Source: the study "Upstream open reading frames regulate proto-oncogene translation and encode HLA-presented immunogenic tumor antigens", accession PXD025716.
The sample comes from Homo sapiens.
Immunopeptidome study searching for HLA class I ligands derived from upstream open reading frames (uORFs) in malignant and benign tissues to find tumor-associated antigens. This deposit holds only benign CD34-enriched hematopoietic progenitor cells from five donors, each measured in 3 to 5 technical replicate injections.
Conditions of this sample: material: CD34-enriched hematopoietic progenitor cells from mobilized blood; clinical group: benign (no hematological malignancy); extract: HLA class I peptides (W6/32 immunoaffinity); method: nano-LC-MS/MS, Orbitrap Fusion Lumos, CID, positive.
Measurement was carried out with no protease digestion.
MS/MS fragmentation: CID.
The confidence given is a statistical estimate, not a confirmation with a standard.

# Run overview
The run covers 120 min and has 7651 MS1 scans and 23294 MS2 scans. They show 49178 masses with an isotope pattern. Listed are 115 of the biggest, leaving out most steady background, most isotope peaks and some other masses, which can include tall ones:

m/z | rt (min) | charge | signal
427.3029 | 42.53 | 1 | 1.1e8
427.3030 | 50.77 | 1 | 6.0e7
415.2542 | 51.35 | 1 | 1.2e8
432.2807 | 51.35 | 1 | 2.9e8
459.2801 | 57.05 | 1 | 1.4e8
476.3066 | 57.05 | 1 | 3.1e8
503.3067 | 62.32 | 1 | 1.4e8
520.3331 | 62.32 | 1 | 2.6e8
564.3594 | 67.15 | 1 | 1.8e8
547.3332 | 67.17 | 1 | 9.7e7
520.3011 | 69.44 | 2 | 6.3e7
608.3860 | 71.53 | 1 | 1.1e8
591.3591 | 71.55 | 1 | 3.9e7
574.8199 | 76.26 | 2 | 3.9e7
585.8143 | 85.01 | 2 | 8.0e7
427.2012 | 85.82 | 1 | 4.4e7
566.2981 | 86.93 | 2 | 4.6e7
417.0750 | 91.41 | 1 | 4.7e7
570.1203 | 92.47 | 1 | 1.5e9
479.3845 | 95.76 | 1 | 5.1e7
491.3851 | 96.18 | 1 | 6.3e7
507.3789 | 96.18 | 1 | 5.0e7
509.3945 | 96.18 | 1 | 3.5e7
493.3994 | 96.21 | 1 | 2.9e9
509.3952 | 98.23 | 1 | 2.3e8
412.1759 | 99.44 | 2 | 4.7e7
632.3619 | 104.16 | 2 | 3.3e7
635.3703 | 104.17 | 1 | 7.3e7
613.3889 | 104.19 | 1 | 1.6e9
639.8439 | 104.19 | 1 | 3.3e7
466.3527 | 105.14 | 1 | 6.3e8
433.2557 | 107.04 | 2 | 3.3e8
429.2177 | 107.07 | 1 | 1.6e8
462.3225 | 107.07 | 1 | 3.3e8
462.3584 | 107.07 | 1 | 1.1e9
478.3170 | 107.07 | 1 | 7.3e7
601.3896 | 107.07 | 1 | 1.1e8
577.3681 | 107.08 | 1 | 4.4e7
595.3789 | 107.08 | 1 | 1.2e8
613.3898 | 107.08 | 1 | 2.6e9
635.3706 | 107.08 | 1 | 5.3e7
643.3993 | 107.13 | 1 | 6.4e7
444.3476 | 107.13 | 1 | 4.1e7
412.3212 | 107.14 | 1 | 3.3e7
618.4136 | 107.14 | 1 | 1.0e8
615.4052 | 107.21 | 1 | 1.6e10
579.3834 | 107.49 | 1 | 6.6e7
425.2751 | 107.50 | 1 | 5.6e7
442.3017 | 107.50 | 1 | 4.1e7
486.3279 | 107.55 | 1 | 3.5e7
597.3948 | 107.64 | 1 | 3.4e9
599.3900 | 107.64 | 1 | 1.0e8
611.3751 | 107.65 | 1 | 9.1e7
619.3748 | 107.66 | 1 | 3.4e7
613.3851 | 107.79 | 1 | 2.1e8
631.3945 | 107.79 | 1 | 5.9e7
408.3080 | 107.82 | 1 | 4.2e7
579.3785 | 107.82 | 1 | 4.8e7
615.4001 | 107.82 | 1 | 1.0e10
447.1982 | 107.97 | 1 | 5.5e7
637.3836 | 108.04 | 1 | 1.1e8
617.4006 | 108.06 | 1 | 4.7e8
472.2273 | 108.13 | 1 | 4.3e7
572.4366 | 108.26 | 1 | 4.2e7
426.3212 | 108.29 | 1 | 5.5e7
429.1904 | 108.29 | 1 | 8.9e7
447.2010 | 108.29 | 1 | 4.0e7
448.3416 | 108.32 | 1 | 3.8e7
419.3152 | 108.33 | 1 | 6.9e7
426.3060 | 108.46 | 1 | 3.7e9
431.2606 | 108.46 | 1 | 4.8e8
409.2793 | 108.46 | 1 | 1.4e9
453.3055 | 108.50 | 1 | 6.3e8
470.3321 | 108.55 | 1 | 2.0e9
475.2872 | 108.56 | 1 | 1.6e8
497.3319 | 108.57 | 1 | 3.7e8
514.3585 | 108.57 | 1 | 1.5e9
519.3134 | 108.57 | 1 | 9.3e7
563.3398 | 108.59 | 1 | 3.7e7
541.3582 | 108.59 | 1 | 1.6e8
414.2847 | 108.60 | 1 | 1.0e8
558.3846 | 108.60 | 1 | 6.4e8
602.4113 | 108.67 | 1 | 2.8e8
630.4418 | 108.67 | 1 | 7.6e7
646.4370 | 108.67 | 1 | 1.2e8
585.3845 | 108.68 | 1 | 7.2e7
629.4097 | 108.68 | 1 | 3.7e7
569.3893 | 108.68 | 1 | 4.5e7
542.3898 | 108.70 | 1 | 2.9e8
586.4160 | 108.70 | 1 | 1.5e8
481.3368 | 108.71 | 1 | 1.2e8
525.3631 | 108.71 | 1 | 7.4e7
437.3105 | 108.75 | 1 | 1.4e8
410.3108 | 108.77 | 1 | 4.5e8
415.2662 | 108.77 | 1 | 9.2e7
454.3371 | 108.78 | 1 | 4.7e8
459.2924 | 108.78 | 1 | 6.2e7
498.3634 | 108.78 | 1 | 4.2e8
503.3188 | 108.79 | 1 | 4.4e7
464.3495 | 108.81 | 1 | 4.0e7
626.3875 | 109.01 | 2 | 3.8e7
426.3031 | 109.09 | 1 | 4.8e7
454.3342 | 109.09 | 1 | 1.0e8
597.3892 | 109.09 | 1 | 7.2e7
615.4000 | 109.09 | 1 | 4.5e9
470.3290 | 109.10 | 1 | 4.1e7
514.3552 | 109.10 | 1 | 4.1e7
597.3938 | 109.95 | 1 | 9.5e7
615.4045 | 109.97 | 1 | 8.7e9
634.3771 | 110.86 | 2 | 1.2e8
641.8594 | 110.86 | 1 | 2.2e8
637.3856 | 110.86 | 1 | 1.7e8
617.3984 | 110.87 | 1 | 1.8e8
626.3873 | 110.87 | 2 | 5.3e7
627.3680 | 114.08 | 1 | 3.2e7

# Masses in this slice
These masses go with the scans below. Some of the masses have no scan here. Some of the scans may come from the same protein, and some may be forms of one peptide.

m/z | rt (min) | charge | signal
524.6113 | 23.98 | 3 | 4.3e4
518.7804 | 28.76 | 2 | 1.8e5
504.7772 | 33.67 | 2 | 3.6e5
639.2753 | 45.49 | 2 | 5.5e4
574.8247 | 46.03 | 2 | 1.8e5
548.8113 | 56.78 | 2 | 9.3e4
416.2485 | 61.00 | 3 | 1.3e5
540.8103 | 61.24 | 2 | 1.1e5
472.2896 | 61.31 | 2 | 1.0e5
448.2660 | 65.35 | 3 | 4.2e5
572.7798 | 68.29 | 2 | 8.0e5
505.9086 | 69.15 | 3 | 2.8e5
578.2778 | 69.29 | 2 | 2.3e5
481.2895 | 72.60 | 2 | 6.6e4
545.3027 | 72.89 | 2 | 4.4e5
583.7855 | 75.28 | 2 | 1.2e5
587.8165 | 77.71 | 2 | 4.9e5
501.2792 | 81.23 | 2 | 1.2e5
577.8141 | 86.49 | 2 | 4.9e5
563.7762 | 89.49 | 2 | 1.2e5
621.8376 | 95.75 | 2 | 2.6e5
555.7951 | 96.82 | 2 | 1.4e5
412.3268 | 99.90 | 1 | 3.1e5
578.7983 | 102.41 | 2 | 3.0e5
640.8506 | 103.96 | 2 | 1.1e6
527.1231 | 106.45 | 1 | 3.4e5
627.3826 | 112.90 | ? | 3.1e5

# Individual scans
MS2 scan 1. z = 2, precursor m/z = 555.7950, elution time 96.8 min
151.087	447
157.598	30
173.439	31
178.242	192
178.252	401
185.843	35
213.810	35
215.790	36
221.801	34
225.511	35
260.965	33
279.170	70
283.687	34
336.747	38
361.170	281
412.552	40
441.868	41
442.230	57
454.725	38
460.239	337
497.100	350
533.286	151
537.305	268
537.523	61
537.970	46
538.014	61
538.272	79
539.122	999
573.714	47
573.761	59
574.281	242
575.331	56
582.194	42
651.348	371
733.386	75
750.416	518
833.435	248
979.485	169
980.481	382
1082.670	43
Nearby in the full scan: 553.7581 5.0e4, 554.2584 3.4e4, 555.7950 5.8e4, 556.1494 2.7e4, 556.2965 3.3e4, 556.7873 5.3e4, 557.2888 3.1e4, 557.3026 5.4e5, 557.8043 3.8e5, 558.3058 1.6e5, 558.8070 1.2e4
Peak annotations:
361.170	y3
442.230	y4-H2O
460.239	y4
537.305	b4
574.281	y5
651.348	b5
733.386	b6-NH3
750.416	b6
979.485	b8
Leading candidate: FYLLNVDNI - 99%

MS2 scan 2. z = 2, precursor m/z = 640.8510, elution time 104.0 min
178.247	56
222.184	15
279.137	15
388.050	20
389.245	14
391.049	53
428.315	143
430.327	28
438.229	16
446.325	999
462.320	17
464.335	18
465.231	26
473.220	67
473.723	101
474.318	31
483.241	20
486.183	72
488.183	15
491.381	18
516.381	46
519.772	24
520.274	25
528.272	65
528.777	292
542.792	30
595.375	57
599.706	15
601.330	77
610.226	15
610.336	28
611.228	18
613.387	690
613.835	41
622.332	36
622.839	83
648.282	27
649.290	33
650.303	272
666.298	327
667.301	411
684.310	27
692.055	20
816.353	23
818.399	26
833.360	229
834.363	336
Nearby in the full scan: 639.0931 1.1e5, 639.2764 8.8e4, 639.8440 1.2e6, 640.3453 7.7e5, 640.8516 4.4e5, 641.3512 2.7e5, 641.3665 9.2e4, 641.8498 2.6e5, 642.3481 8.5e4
Peak annotations: no ion series assigned
Leading candidate: unidentified

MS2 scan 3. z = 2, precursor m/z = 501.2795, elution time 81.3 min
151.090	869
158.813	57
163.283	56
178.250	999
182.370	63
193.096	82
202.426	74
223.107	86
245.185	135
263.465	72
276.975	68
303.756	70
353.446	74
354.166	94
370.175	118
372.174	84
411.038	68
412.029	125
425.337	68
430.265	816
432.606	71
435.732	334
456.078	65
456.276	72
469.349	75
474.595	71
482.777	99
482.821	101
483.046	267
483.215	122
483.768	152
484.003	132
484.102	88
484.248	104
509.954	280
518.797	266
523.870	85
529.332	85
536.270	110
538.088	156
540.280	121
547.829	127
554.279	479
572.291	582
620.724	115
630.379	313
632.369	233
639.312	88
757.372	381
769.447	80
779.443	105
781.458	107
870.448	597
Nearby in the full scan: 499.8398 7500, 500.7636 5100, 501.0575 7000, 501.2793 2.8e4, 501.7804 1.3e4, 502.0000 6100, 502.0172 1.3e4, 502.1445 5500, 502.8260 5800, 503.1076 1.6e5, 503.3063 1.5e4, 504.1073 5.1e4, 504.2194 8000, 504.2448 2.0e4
Peak annotations:
245.185	y2
354.166	b3-H2O
372.174	b3
430.265	y4
529.332	y5
554.279	b5-H2O
572.291	b5
630.379	y6
757.372	b7
870.448	b8
Leading candidate: EEITVGQLI - 99%
Apparently also in the isolation window: GYIKGIFGF [z=2] - y2 223.107, y3 370.175, y5 540.280, b7 779.443, y7 781.458

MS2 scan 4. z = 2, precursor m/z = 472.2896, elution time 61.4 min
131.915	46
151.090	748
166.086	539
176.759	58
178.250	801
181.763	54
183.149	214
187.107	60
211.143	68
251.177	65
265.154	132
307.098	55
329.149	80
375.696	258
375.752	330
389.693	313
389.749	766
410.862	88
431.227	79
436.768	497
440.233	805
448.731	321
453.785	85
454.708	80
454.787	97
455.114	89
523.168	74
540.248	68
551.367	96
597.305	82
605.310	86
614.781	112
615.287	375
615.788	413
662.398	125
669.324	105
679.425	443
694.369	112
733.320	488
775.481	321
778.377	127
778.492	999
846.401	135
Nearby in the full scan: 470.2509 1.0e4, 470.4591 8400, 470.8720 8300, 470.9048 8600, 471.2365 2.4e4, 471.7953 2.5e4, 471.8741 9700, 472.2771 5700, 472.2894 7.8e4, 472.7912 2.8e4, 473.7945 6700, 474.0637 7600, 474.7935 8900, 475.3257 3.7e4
Peak annotations:
166.086	y1
265.154	y2
389.749	b8++
436.768	y8++
551.367	b5
662.398	y6
679.425	b7
775.481	y7
778.492	b8
Leading candidate: APLLRGAVF - 99%

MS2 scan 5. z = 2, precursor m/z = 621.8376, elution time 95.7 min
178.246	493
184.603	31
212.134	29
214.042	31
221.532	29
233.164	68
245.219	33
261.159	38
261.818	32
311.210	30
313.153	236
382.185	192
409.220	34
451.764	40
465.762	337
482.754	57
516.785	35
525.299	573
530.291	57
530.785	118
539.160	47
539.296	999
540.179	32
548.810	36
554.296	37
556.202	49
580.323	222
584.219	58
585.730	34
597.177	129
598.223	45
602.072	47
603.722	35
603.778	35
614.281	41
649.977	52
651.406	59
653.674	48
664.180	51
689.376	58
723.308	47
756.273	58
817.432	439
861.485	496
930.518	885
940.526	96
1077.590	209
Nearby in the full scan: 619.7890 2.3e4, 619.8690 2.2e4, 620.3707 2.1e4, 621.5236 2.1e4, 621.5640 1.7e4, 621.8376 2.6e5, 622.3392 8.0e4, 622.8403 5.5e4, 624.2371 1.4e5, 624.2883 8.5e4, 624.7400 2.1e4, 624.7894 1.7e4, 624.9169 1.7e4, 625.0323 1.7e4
Peak annotations:
233.164	LF-CO internal
261.159	LF internal
313.153	y2
382.185	b3
409.220	b7++
465.762	b8++
530.291	b9-H2O++
530.785	b9-NH3++
539.296	b9++
554.296	y4
689.376	b6
817.432	b7
861.485	y7
930.518	b8
1077.590	b9
Leading candidate: PFHPPLQLFF - 99%

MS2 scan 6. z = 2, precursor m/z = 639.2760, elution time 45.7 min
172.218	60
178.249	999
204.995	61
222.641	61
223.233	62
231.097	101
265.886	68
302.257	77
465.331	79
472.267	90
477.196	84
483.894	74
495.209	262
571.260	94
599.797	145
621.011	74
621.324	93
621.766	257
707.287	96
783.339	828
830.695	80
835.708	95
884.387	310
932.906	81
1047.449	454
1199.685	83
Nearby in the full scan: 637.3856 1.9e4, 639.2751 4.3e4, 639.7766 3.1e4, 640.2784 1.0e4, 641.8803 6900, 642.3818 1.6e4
Peak annotations:
231.097	b2
477.196	b4-H2O
495.209	b4
571.260	y5
707.287	b6
783.339	y7
884.387	y8
1047.449	y9
Leading candidate: TEYTPDPNHGF - 90%

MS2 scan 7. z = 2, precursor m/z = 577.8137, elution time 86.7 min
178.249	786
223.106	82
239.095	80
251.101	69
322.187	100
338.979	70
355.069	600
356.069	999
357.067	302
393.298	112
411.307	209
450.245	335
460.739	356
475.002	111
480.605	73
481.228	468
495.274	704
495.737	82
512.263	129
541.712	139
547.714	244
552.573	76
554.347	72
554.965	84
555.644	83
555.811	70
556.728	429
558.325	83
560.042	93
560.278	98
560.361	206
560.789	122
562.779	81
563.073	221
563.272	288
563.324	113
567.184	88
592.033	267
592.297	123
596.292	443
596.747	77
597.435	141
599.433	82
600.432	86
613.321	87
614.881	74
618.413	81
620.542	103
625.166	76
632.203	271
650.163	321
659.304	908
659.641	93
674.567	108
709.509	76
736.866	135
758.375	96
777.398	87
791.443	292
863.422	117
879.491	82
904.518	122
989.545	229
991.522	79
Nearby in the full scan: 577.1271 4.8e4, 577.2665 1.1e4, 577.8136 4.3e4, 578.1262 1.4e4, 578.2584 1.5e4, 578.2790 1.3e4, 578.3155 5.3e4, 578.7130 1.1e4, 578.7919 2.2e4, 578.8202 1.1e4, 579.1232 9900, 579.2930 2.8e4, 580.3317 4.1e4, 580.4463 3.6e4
Peak annotations:
223.106	a2
251.101	b2
322.187	y2
450.245	y3
495.274	b8++
563.324	y4
592.297	b5
791.443	y6
904.518	y7
989.545	b8
Leading candidate: SYIDLLQRF - 99%

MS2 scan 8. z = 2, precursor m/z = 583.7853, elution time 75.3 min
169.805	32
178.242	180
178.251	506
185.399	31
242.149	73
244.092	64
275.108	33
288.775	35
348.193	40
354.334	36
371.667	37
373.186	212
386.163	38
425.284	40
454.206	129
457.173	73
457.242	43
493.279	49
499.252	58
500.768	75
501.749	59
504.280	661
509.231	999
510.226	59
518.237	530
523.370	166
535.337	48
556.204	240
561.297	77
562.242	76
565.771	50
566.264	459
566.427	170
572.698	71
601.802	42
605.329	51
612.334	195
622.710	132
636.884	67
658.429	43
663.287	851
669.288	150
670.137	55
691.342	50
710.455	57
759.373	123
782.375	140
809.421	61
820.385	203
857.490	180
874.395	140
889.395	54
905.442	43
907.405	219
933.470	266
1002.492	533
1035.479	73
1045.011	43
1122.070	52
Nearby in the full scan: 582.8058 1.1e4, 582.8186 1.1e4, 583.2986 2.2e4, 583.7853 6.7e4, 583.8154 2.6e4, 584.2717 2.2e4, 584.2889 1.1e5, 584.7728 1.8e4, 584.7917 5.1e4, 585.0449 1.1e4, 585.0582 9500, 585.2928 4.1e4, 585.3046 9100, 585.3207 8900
Peak annotations:
242.149	y2-H2O
371.667	b6-H2O++
373.186	PFQ internal
454.206	b7++
504.280	y4
509.231	b8-H2O++
518.237	b8++
562.242	b4
605.329	y5
663.287	b5
889.395	b7-H2O
907.405	b7
1035.479	b8
Leading candidate: HYFNTPFQL - 99%
Apparently also in the isolation window: GEAQLLM[Oxidation]NEF [z=2] - b4 386.163, b5 499.252, y4 556.204, b6 612.334, y5 669.288, b7 759.373, y6 782.375

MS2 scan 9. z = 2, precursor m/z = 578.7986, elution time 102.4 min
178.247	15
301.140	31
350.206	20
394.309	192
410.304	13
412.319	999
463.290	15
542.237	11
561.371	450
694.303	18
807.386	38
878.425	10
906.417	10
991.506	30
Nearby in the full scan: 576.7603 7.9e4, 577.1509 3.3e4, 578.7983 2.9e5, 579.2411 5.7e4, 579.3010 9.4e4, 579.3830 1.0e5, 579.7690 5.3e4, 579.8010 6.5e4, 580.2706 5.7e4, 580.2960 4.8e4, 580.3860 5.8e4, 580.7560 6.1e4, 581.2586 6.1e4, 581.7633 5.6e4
Peak annotations:
350.206	y3
463.290	y4
694.303	b6
807.386	b7
878.425	b8
991.506	b9
Leading candidate: SYSQDLIALF - 90%

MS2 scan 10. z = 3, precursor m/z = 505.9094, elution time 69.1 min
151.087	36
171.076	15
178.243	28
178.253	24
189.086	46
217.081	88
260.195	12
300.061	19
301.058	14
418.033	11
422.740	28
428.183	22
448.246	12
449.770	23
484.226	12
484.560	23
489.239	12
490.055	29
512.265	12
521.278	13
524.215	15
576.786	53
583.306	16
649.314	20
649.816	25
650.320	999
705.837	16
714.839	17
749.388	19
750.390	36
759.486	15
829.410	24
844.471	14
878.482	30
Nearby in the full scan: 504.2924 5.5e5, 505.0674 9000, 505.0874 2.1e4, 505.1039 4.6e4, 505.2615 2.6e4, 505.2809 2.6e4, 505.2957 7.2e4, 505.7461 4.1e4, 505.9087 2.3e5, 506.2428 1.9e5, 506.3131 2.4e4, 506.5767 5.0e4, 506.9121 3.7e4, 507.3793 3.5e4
Peak annotations:
189.086	a2
217.081	b2
512.265	y7++
576.786	y8++
650.320	y9++
705.837	y10-H2O++
714.839	y10++
Leading candidate: SEFEELERKYW - 90%

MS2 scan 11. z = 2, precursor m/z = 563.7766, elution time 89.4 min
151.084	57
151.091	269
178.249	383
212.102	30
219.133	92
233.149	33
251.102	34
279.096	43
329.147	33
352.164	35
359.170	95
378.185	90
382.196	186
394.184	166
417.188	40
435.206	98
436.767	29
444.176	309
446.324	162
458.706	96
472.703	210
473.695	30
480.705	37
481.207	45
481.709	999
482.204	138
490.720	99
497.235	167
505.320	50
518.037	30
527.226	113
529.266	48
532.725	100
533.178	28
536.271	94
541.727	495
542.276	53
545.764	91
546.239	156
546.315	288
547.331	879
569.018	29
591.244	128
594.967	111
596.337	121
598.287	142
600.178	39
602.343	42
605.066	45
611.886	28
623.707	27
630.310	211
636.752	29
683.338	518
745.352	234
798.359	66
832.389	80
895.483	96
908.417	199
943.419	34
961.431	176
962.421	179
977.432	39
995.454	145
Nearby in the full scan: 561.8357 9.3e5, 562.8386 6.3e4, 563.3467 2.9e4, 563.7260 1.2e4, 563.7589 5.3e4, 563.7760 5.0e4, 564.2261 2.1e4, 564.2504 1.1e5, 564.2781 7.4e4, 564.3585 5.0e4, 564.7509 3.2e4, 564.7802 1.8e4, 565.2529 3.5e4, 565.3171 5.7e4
Peak annotations:
219.133	y2
382.196	y3
497.235	b4
529.266	y4
598.287	b5
630.310	y5
745.352	b6
832.389	y7-H2O
908.417	b7
977.432	b8-H2O
995.454	b8
Leading candidate: IYGYTFYSI - 99%
Apparently also in the isolation window: IYSTAFDYF [z=2] - y2 329.147, y3 444.176, b5 536.271, y4 591.244, b6 683.338, b7 798.359, b8 961.431

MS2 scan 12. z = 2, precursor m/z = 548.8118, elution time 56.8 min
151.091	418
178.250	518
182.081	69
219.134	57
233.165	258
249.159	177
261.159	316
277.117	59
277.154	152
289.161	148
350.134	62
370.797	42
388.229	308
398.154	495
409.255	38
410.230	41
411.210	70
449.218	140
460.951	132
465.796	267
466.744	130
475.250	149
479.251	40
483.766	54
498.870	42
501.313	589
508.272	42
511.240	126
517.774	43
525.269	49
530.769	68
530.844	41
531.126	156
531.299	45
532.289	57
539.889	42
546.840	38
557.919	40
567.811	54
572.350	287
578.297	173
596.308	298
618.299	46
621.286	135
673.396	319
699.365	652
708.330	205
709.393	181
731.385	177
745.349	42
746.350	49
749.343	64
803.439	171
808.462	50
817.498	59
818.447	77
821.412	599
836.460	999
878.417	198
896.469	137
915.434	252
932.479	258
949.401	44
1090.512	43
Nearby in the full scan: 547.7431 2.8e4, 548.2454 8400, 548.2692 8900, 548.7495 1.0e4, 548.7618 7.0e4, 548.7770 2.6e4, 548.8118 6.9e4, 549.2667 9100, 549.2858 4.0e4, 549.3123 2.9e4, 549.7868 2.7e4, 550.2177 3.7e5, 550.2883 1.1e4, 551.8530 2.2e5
Peak annotations:
233.165	a2
261.159	b2
289.161	y2
388.229	y3
501.313	y4
525.269	b4
572.350	y5
578.297	b5-H2O
596.308	b5
673.396	y6
709.393	b6
808.462	b7
818.447	y7-H2O
836.460	y7
Leading candidate: IFYTAIVNR - 99%

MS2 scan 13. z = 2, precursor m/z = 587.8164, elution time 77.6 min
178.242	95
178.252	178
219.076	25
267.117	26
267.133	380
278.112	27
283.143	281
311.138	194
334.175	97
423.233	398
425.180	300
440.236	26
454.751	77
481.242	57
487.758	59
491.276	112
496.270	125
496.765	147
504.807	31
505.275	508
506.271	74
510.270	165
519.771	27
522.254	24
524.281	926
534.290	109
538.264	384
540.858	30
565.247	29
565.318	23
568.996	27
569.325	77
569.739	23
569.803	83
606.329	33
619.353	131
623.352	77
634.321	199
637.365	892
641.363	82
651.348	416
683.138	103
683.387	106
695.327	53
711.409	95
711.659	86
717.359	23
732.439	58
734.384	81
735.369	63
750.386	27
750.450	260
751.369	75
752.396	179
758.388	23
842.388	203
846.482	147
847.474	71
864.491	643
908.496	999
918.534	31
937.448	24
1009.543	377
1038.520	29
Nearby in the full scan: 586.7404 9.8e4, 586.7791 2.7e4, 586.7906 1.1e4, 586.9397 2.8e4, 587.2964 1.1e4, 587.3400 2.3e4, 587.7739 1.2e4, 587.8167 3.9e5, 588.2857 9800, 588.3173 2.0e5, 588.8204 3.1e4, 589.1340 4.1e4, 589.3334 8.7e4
Peak annotations:
267.133	y2
278.112	YN internal
283.143	a2
311.138	b2
423.233	y3
425.180	b3
454.751	b7++
496.270	b8-H2O++
496.765	b8-NH3++
505.275	b8++
506.271	y4-H2O
510.270	a4
524.281	y4
538.264	b4
619.353	y5-H2O
623.352	a5
634.321	b5-NH3
637.365	y5
651.348	b5
732.439	y6-H2O
734.384	b6-H2O
735.369	b6-NH3
750.450	y6
752.396	b6
846.482	y7-H2O
864.491	y7
908.496	b7
1009.543	b8
Leading candidate: FYNLLTRTF - 99%

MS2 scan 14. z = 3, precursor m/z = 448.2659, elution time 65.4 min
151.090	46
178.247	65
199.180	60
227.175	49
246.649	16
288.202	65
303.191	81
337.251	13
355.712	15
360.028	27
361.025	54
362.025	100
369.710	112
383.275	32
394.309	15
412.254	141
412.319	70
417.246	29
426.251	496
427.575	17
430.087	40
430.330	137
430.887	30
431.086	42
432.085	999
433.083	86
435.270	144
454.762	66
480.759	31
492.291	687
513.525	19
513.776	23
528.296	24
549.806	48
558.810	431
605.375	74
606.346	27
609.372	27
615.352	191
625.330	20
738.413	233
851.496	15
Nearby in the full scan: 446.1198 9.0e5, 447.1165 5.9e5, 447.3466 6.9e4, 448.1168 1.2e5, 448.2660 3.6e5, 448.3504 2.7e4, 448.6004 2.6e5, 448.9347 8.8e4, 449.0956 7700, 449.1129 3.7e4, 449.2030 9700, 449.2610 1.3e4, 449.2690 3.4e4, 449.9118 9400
Peak annotations:
199.180	a2
227.175	b2
246.649	y4++
288.202	y2
303.191	y5++
369.710	b6++
383.275	b3
417.246	b7-H2O++
426.251	b7++
435.270	y3
454.762	b8++
480.759	y8++
492.291	y4
528.296	b9++
549.806	y9-H2O++
558.810	y9++
605.375	y5
606.346	y10-H2O++
609.372	b5
615.352	y10++
738.413	b6
851.496	b7
Leading candidate: ILRPEELGFLR - 99%

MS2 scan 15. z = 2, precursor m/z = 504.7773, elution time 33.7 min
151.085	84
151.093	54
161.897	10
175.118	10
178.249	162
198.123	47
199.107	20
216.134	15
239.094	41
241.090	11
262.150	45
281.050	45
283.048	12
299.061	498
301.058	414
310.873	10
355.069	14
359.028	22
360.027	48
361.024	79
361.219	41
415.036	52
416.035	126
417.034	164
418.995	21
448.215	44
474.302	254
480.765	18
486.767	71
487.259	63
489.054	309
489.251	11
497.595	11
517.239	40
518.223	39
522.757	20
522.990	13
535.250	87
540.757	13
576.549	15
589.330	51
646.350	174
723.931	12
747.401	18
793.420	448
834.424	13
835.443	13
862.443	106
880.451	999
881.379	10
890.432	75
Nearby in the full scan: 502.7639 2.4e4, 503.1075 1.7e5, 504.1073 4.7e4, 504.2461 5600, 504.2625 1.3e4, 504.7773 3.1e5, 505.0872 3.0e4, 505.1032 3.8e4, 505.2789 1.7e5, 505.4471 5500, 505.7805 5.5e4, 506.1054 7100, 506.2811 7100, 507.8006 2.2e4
Peak annotations:
175.118	y1
198.123	b2-H2O
199.107	b2-NH3
216.134	b2
262.150	y2
361.219	y3
474.302	y4
517.239	b5-H2O
518.223	b5-NH3
535.250	b5
589.330	y5
646.350	y6
747.401	b7
793.420	y7
862.443	y8-H2O
880.451	y8
Leading candidate: KSFGDLVSR - 99%

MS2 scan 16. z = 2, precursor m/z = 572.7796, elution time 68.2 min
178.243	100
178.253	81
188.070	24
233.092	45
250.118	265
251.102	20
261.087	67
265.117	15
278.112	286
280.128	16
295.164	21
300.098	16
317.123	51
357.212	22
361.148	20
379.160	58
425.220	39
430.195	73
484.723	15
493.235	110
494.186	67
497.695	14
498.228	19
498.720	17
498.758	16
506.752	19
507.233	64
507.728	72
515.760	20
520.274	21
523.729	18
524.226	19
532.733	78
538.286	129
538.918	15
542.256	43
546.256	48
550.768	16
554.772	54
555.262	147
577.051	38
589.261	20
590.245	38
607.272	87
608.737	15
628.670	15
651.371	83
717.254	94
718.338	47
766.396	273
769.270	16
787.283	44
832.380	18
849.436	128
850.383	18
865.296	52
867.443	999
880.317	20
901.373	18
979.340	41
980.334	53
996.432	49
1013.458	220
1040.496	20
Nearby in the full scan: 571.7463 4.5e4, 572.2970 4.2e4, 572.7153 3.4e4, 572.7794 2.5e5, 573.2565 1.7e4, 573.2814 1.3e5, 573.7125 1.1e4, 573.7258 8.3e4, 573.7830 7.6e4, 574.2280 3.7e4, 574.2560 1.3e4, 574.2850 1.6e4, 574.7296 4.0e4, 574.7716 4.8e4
Peak annotations:
250.118	a2
261.087	b2-NH3
265.117	YT internal
278.112	b2
295.164	y2
357.212	DIK internal
361.148	b3-H2O
379.160	b3
425.220	y7-H2O++
494.186	b4
498.228	b8-H2O++
498.720	b8-NH3++
506.752	y8-H2O++
507.233	b8++
515.760	y8++
520.274	y4-H2O
538.286	y4
589.261	b5-H2O
590.245	b5-NH3
607.272	b5
651.371	y5
718.338	b6-NH3
766.396	y6
832.380	b7-H2O
849.436	y7-H2O
850.383	b7
867.443	y7
996.432	b8-NH3
1013.458	b8
Leading candidate: NYTDIKDYL - 99%

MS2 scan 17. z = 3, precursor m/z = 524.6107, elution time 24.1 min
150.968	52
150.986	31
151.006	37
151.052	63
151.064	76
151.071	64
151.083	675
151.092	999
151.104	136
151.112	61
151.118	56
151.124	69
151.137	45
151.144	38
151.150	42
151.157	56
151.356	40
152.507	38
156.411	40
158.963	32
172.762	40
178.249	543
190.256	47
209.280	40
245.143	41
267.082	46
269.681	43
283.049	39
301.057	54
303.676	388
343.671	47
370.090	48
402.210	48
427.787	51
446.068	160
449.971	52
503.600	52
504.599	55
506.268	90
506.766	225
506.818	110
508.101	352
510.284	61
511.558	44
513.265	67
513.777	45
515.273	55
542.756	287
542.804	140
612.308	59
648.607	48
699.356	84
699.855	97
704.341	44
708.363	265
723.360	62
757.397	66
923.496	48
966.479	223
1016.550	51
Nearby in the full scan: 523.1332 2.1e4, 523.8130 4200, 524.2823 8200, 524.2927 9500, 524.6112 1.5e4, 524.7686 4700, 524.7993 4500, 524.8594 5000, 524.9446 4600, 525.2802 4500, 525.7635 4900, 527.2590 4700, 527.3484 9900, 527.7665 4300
Peak annotations:
303.676	y4++
612.308	b9-H2O++
699.356	b10++
699.855	y10-NH3++
704.341	y5-NH3
708.363	y10++
723.360	b5
966.479	b7
Leading candidate: RYQQFKDFQRR - 90%

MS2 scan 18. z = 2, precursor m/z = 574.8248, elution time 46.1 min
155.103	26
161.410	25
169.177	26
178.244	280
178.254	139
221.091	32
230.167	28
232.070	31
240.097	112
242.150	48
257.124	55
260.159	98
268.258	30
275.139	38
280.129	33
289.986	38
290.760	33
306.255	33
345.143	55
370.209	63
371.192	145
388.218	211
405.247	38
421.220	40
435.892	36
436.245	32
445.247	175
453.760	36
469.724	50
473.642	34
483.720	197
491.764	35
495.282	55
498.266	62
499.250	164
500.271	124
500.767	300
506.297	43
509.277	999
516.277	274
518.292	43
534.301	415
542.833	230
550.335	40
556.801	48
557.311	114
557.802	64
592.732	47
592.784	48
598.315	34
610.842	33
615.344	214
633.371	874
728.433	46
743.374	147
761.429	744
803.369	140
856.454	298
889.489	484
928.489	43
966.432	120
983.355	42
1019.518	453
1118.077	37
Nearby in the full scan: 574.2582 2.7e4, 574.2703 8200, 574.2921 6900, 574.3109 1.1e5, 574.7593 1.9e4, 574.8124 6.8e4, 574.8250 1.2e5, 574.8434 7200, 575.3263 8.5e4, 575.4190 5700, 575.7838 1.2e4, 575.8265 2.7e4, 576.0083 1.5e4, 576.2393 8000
Peak annotations:
242.150	y2-H2O
257.124	QQ internal
260.159	y2
370.209	y3-H2O
371.192	y3-NH3
388.218	y3
421.220	b3
436.245	b7-H2O++
445.247	b7++
498.266	y4-H2O
499.250	y4-NH3
500.271	b8-H2O++
500.767	b8-NH3++
509.277	b8++
516.277	y4
534.301	b4
598.315	y5-NH3
615.344	y5
633.371	b5
728.433	y6
761.429	b6
889.489	b7
Leading candidate: RYTIVQQQI - 99%

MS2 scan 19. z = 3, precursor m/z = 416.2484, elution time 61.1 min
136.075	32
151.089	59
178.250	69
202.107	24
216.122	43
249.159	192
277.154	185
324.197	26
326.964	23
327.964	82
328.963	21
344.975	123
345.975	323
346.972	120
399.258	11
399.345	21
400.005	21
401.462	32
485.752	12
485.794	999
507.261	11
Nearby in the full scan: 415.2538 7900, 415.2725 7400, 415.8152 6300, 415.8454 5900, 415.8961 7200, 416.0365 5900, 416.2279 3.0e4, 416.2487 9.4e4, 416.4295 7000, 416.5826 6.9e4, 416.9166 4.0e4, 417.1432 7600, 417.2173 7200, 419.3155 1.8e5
Peak annotations:
136.075	Imm-Y
249.159	a2
277.154	b2
324.197	y8+++
485.794	y8++
Leading candidate: IYPSKWIARL - 35%

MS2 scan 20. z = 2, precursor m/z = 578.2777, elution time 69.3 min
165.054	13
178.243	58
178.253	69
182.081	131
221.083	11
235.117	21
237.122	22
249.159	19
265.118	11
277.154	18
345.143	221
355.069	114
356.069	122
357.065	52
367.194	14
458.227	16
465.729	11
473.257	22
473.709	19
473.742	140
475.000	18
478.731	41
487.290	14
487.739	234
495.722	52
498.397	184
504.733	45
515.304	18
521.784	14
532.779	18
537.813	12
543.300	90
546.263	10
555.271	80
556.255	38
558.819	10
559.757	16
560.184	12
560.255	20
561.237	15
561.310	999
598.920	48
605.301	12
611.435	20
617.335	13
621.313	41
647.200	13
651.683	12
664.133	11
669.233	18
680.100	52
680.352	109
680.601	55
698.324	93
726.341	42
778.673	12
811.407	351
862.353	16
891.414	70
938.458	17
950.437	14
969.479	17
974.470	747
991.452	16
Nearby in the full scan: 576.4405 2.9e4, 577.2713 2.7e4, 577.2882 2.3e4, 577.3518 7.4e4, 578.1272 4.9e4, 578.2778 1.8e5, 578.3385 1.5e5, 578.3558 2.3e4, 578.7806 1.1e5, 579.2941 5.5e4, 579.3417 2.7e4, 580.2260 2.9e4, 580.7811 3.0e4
Peak annotations:
182.081	y1
345.143	y2
458.227	y3
478.731	b9-H2O++
487.739	b9++
605.301	y4
698.324	b7
811.407	b8
969.479	y8
974.470	b9
Leading candidate: GEGGHLFLYY - 95%

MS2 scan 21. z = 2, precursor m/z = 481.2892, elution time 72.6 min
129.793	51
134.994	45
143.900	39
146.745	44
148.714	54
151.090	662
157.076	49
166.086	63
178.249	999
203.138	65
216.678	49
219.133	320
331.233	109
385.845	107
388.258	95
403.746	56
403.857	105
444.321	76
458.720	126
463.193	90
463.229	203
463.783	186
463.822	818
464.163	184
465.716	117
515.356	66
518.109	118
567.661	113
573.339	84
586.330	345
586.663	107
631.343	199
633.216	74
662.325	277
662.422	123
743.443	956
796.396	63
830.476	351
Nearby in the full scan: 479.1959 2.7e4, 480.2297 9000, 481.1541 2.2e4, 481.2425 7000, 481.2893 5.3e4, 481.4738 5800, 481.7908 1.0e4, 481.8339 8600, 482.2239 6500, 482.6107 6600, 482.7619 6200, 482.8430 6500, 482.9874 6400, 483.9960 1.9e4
Peak annotations:
203.138	y2
331.233	y3
388.258	y7++
444.321	y4
515.356	y5
631.343	b6
662.422	y6
830.476	b8
Leading candidate: GELFAIKAL - 90%

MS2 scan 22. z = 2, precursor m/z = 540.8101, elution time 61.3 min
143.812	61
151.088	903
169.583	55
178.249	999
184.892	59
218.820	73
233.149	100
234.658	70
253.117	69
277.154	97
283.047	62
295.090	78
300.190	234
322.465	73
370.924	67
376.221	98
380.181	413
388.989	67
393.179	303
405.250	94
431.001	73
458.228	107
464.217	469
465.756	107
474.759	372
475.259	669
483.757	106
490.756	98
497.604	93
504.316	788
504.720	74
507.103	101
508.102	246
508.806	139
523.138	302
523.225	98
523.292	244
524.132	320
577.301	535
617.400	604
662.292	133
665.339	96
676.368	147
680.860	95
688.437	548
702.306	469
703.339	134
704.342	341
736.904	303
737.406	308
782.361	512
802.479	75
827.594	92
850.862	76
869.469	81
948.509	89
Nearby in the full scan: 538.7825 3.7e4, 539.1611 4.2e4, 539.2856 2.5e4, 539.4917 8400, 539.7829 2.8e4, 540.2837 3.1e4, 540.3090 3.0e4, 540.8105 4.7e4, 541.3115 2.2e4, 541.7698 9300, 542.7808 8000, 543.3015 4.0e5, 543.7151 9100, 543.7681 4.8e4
Peak annotations:
376.221	YLV internal
393.179	y3
405.250	b3
464.217	y4
475.259	b8++
504.316	b4
508.806	p-CH4SO++
577.301	y5
617.400	b5
676.368	y6
688.437	b6
802.479	b7
Leading candidate: KYLVLANM[Oxidation]L - 99%

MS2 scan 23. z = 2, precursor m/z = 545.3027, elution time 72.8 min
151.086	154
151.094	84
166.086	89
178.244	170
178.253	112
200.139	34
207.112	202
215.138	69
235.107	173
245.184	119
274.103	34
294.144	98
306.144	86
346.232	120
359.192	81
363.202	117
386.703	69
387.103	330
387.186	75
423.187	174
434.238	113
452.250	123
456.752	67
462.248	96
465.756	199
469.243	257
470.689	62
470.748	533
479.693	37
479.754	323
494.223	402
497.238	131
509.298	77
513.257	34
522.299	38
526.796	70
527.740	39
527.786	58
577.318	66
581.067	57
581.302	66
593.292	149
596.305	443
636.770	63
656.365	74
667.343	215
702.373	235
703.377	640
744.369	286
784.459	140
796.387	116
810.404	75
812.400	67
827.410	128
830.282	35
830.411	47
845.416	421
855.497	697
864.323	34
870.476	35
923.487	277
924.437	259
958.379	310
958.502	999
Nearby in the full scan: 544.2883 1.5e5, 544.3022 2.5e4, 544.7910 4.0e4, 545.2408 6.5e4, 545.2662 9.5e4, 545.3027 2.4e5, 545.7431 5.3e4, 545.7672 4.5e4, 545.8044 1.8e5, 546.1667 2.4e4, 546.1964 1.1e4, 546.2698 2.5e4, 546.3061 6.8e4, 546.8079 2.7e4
Peak annotations:
200.139	AK internal
207.112	a2
215.138	TL internal
235.107	b2
245.184	y2
306.144	b3
346.232	y3
363.202	YAK internal
434.238	b4
470.748	b8-H2O++
479.754	b8++
509.298	y4
581.302	b5
656.365	y5
744.369	b6
784.459	y6
827.410	b7-H2O
845.416	b7
855.497	y7
958.502	b8
Leading candidate: AYAKFYTLL - 99%
Apparently also in the isolation window: IYGYVAEQF [z=2] - y1 166.086, y2 294.144, y3 423.187, y4 494.223, b4 497.238, y5 593.292, b5 596.305, b6 667.343, b7 796.387

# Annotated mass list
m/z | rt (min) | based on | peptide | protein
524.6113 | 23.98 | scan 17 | RYQQFKDFQRR | DDX39B (or a close relative)
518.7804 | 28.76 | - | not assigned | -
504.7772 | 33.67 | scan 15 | KSFGDLVSR | ZNF317
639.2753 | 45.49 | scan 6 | TEYTPDPNHGF | PIGT
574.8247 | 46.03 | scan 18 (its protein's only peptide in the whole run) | RYTIVQQQI | TUBGCP2 (rests on one peptide)
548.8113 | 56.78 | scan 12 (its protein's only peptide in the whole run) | IFYTAIVNR | HELLS (rests on one peptide)
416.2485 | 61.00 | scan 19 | IYPSKWIARL (only a guess) | TSC2, if the peptide is right
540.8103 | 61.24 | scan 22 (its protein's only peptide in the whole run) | KYLVLANM[Oxidation]L | COPS2 (rests on one peptide)
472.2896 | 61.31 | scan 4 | APLLRGAVF | TSC2
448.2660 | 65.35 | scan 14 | ILRPEELGFLR | DDX18
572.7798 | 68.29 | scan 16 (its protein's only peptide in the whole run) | NYTDIKDYL | NUDT12 (rests on one peptide)
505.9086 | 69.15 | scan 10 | SEFEELERKYW | KDM4A
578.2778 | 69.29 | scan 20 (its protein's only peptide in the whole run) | GEGGHLFLYY | RIOX1 (rests on one peptide)
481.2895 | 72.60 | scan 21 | GELFAIKAL | PKN1
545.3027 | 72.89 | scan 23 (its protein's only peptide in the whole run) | AYAKFYTLL | DENND4C (rests on one peptide)
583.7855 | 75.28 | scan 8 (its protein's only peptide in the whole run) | HYFNTPFQL | PPTC7 (rests on one peptide)
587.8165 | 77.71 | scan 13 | FYNLLTRTF | PIGT
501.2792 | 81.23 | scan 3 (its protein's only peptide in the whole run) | EEITVGQLI | ELMO2 (rests on one peptide)
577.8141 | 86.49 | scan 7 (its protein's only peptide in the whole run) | SYIDLLQRF | WDR24 (rests on one peptide)
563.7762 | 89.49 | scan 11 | IYGYTFYSI | COA3
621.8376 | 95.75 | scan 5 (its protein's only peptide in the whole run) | PFHPPLQLFF | KATNIP (rests on one peptide)
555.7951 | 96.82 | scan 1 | FYLLNVDNI | APPBP2
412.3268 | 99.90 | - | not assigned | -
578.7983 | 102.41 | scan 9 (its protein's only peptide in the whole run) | SYSQDLIALF | SMARCAL1 (rests on one peptide)
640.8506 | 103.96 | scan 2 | not assigned | -
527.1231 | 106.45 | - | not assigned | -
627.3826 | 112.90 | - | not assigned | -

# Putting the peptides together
- Scans 6 and 13: 2 peptides of GPI-anchor transamidase component PIGT (PIGT, Q969N2). These scans cover residues 454-464 and 543-551 of its 578 residues.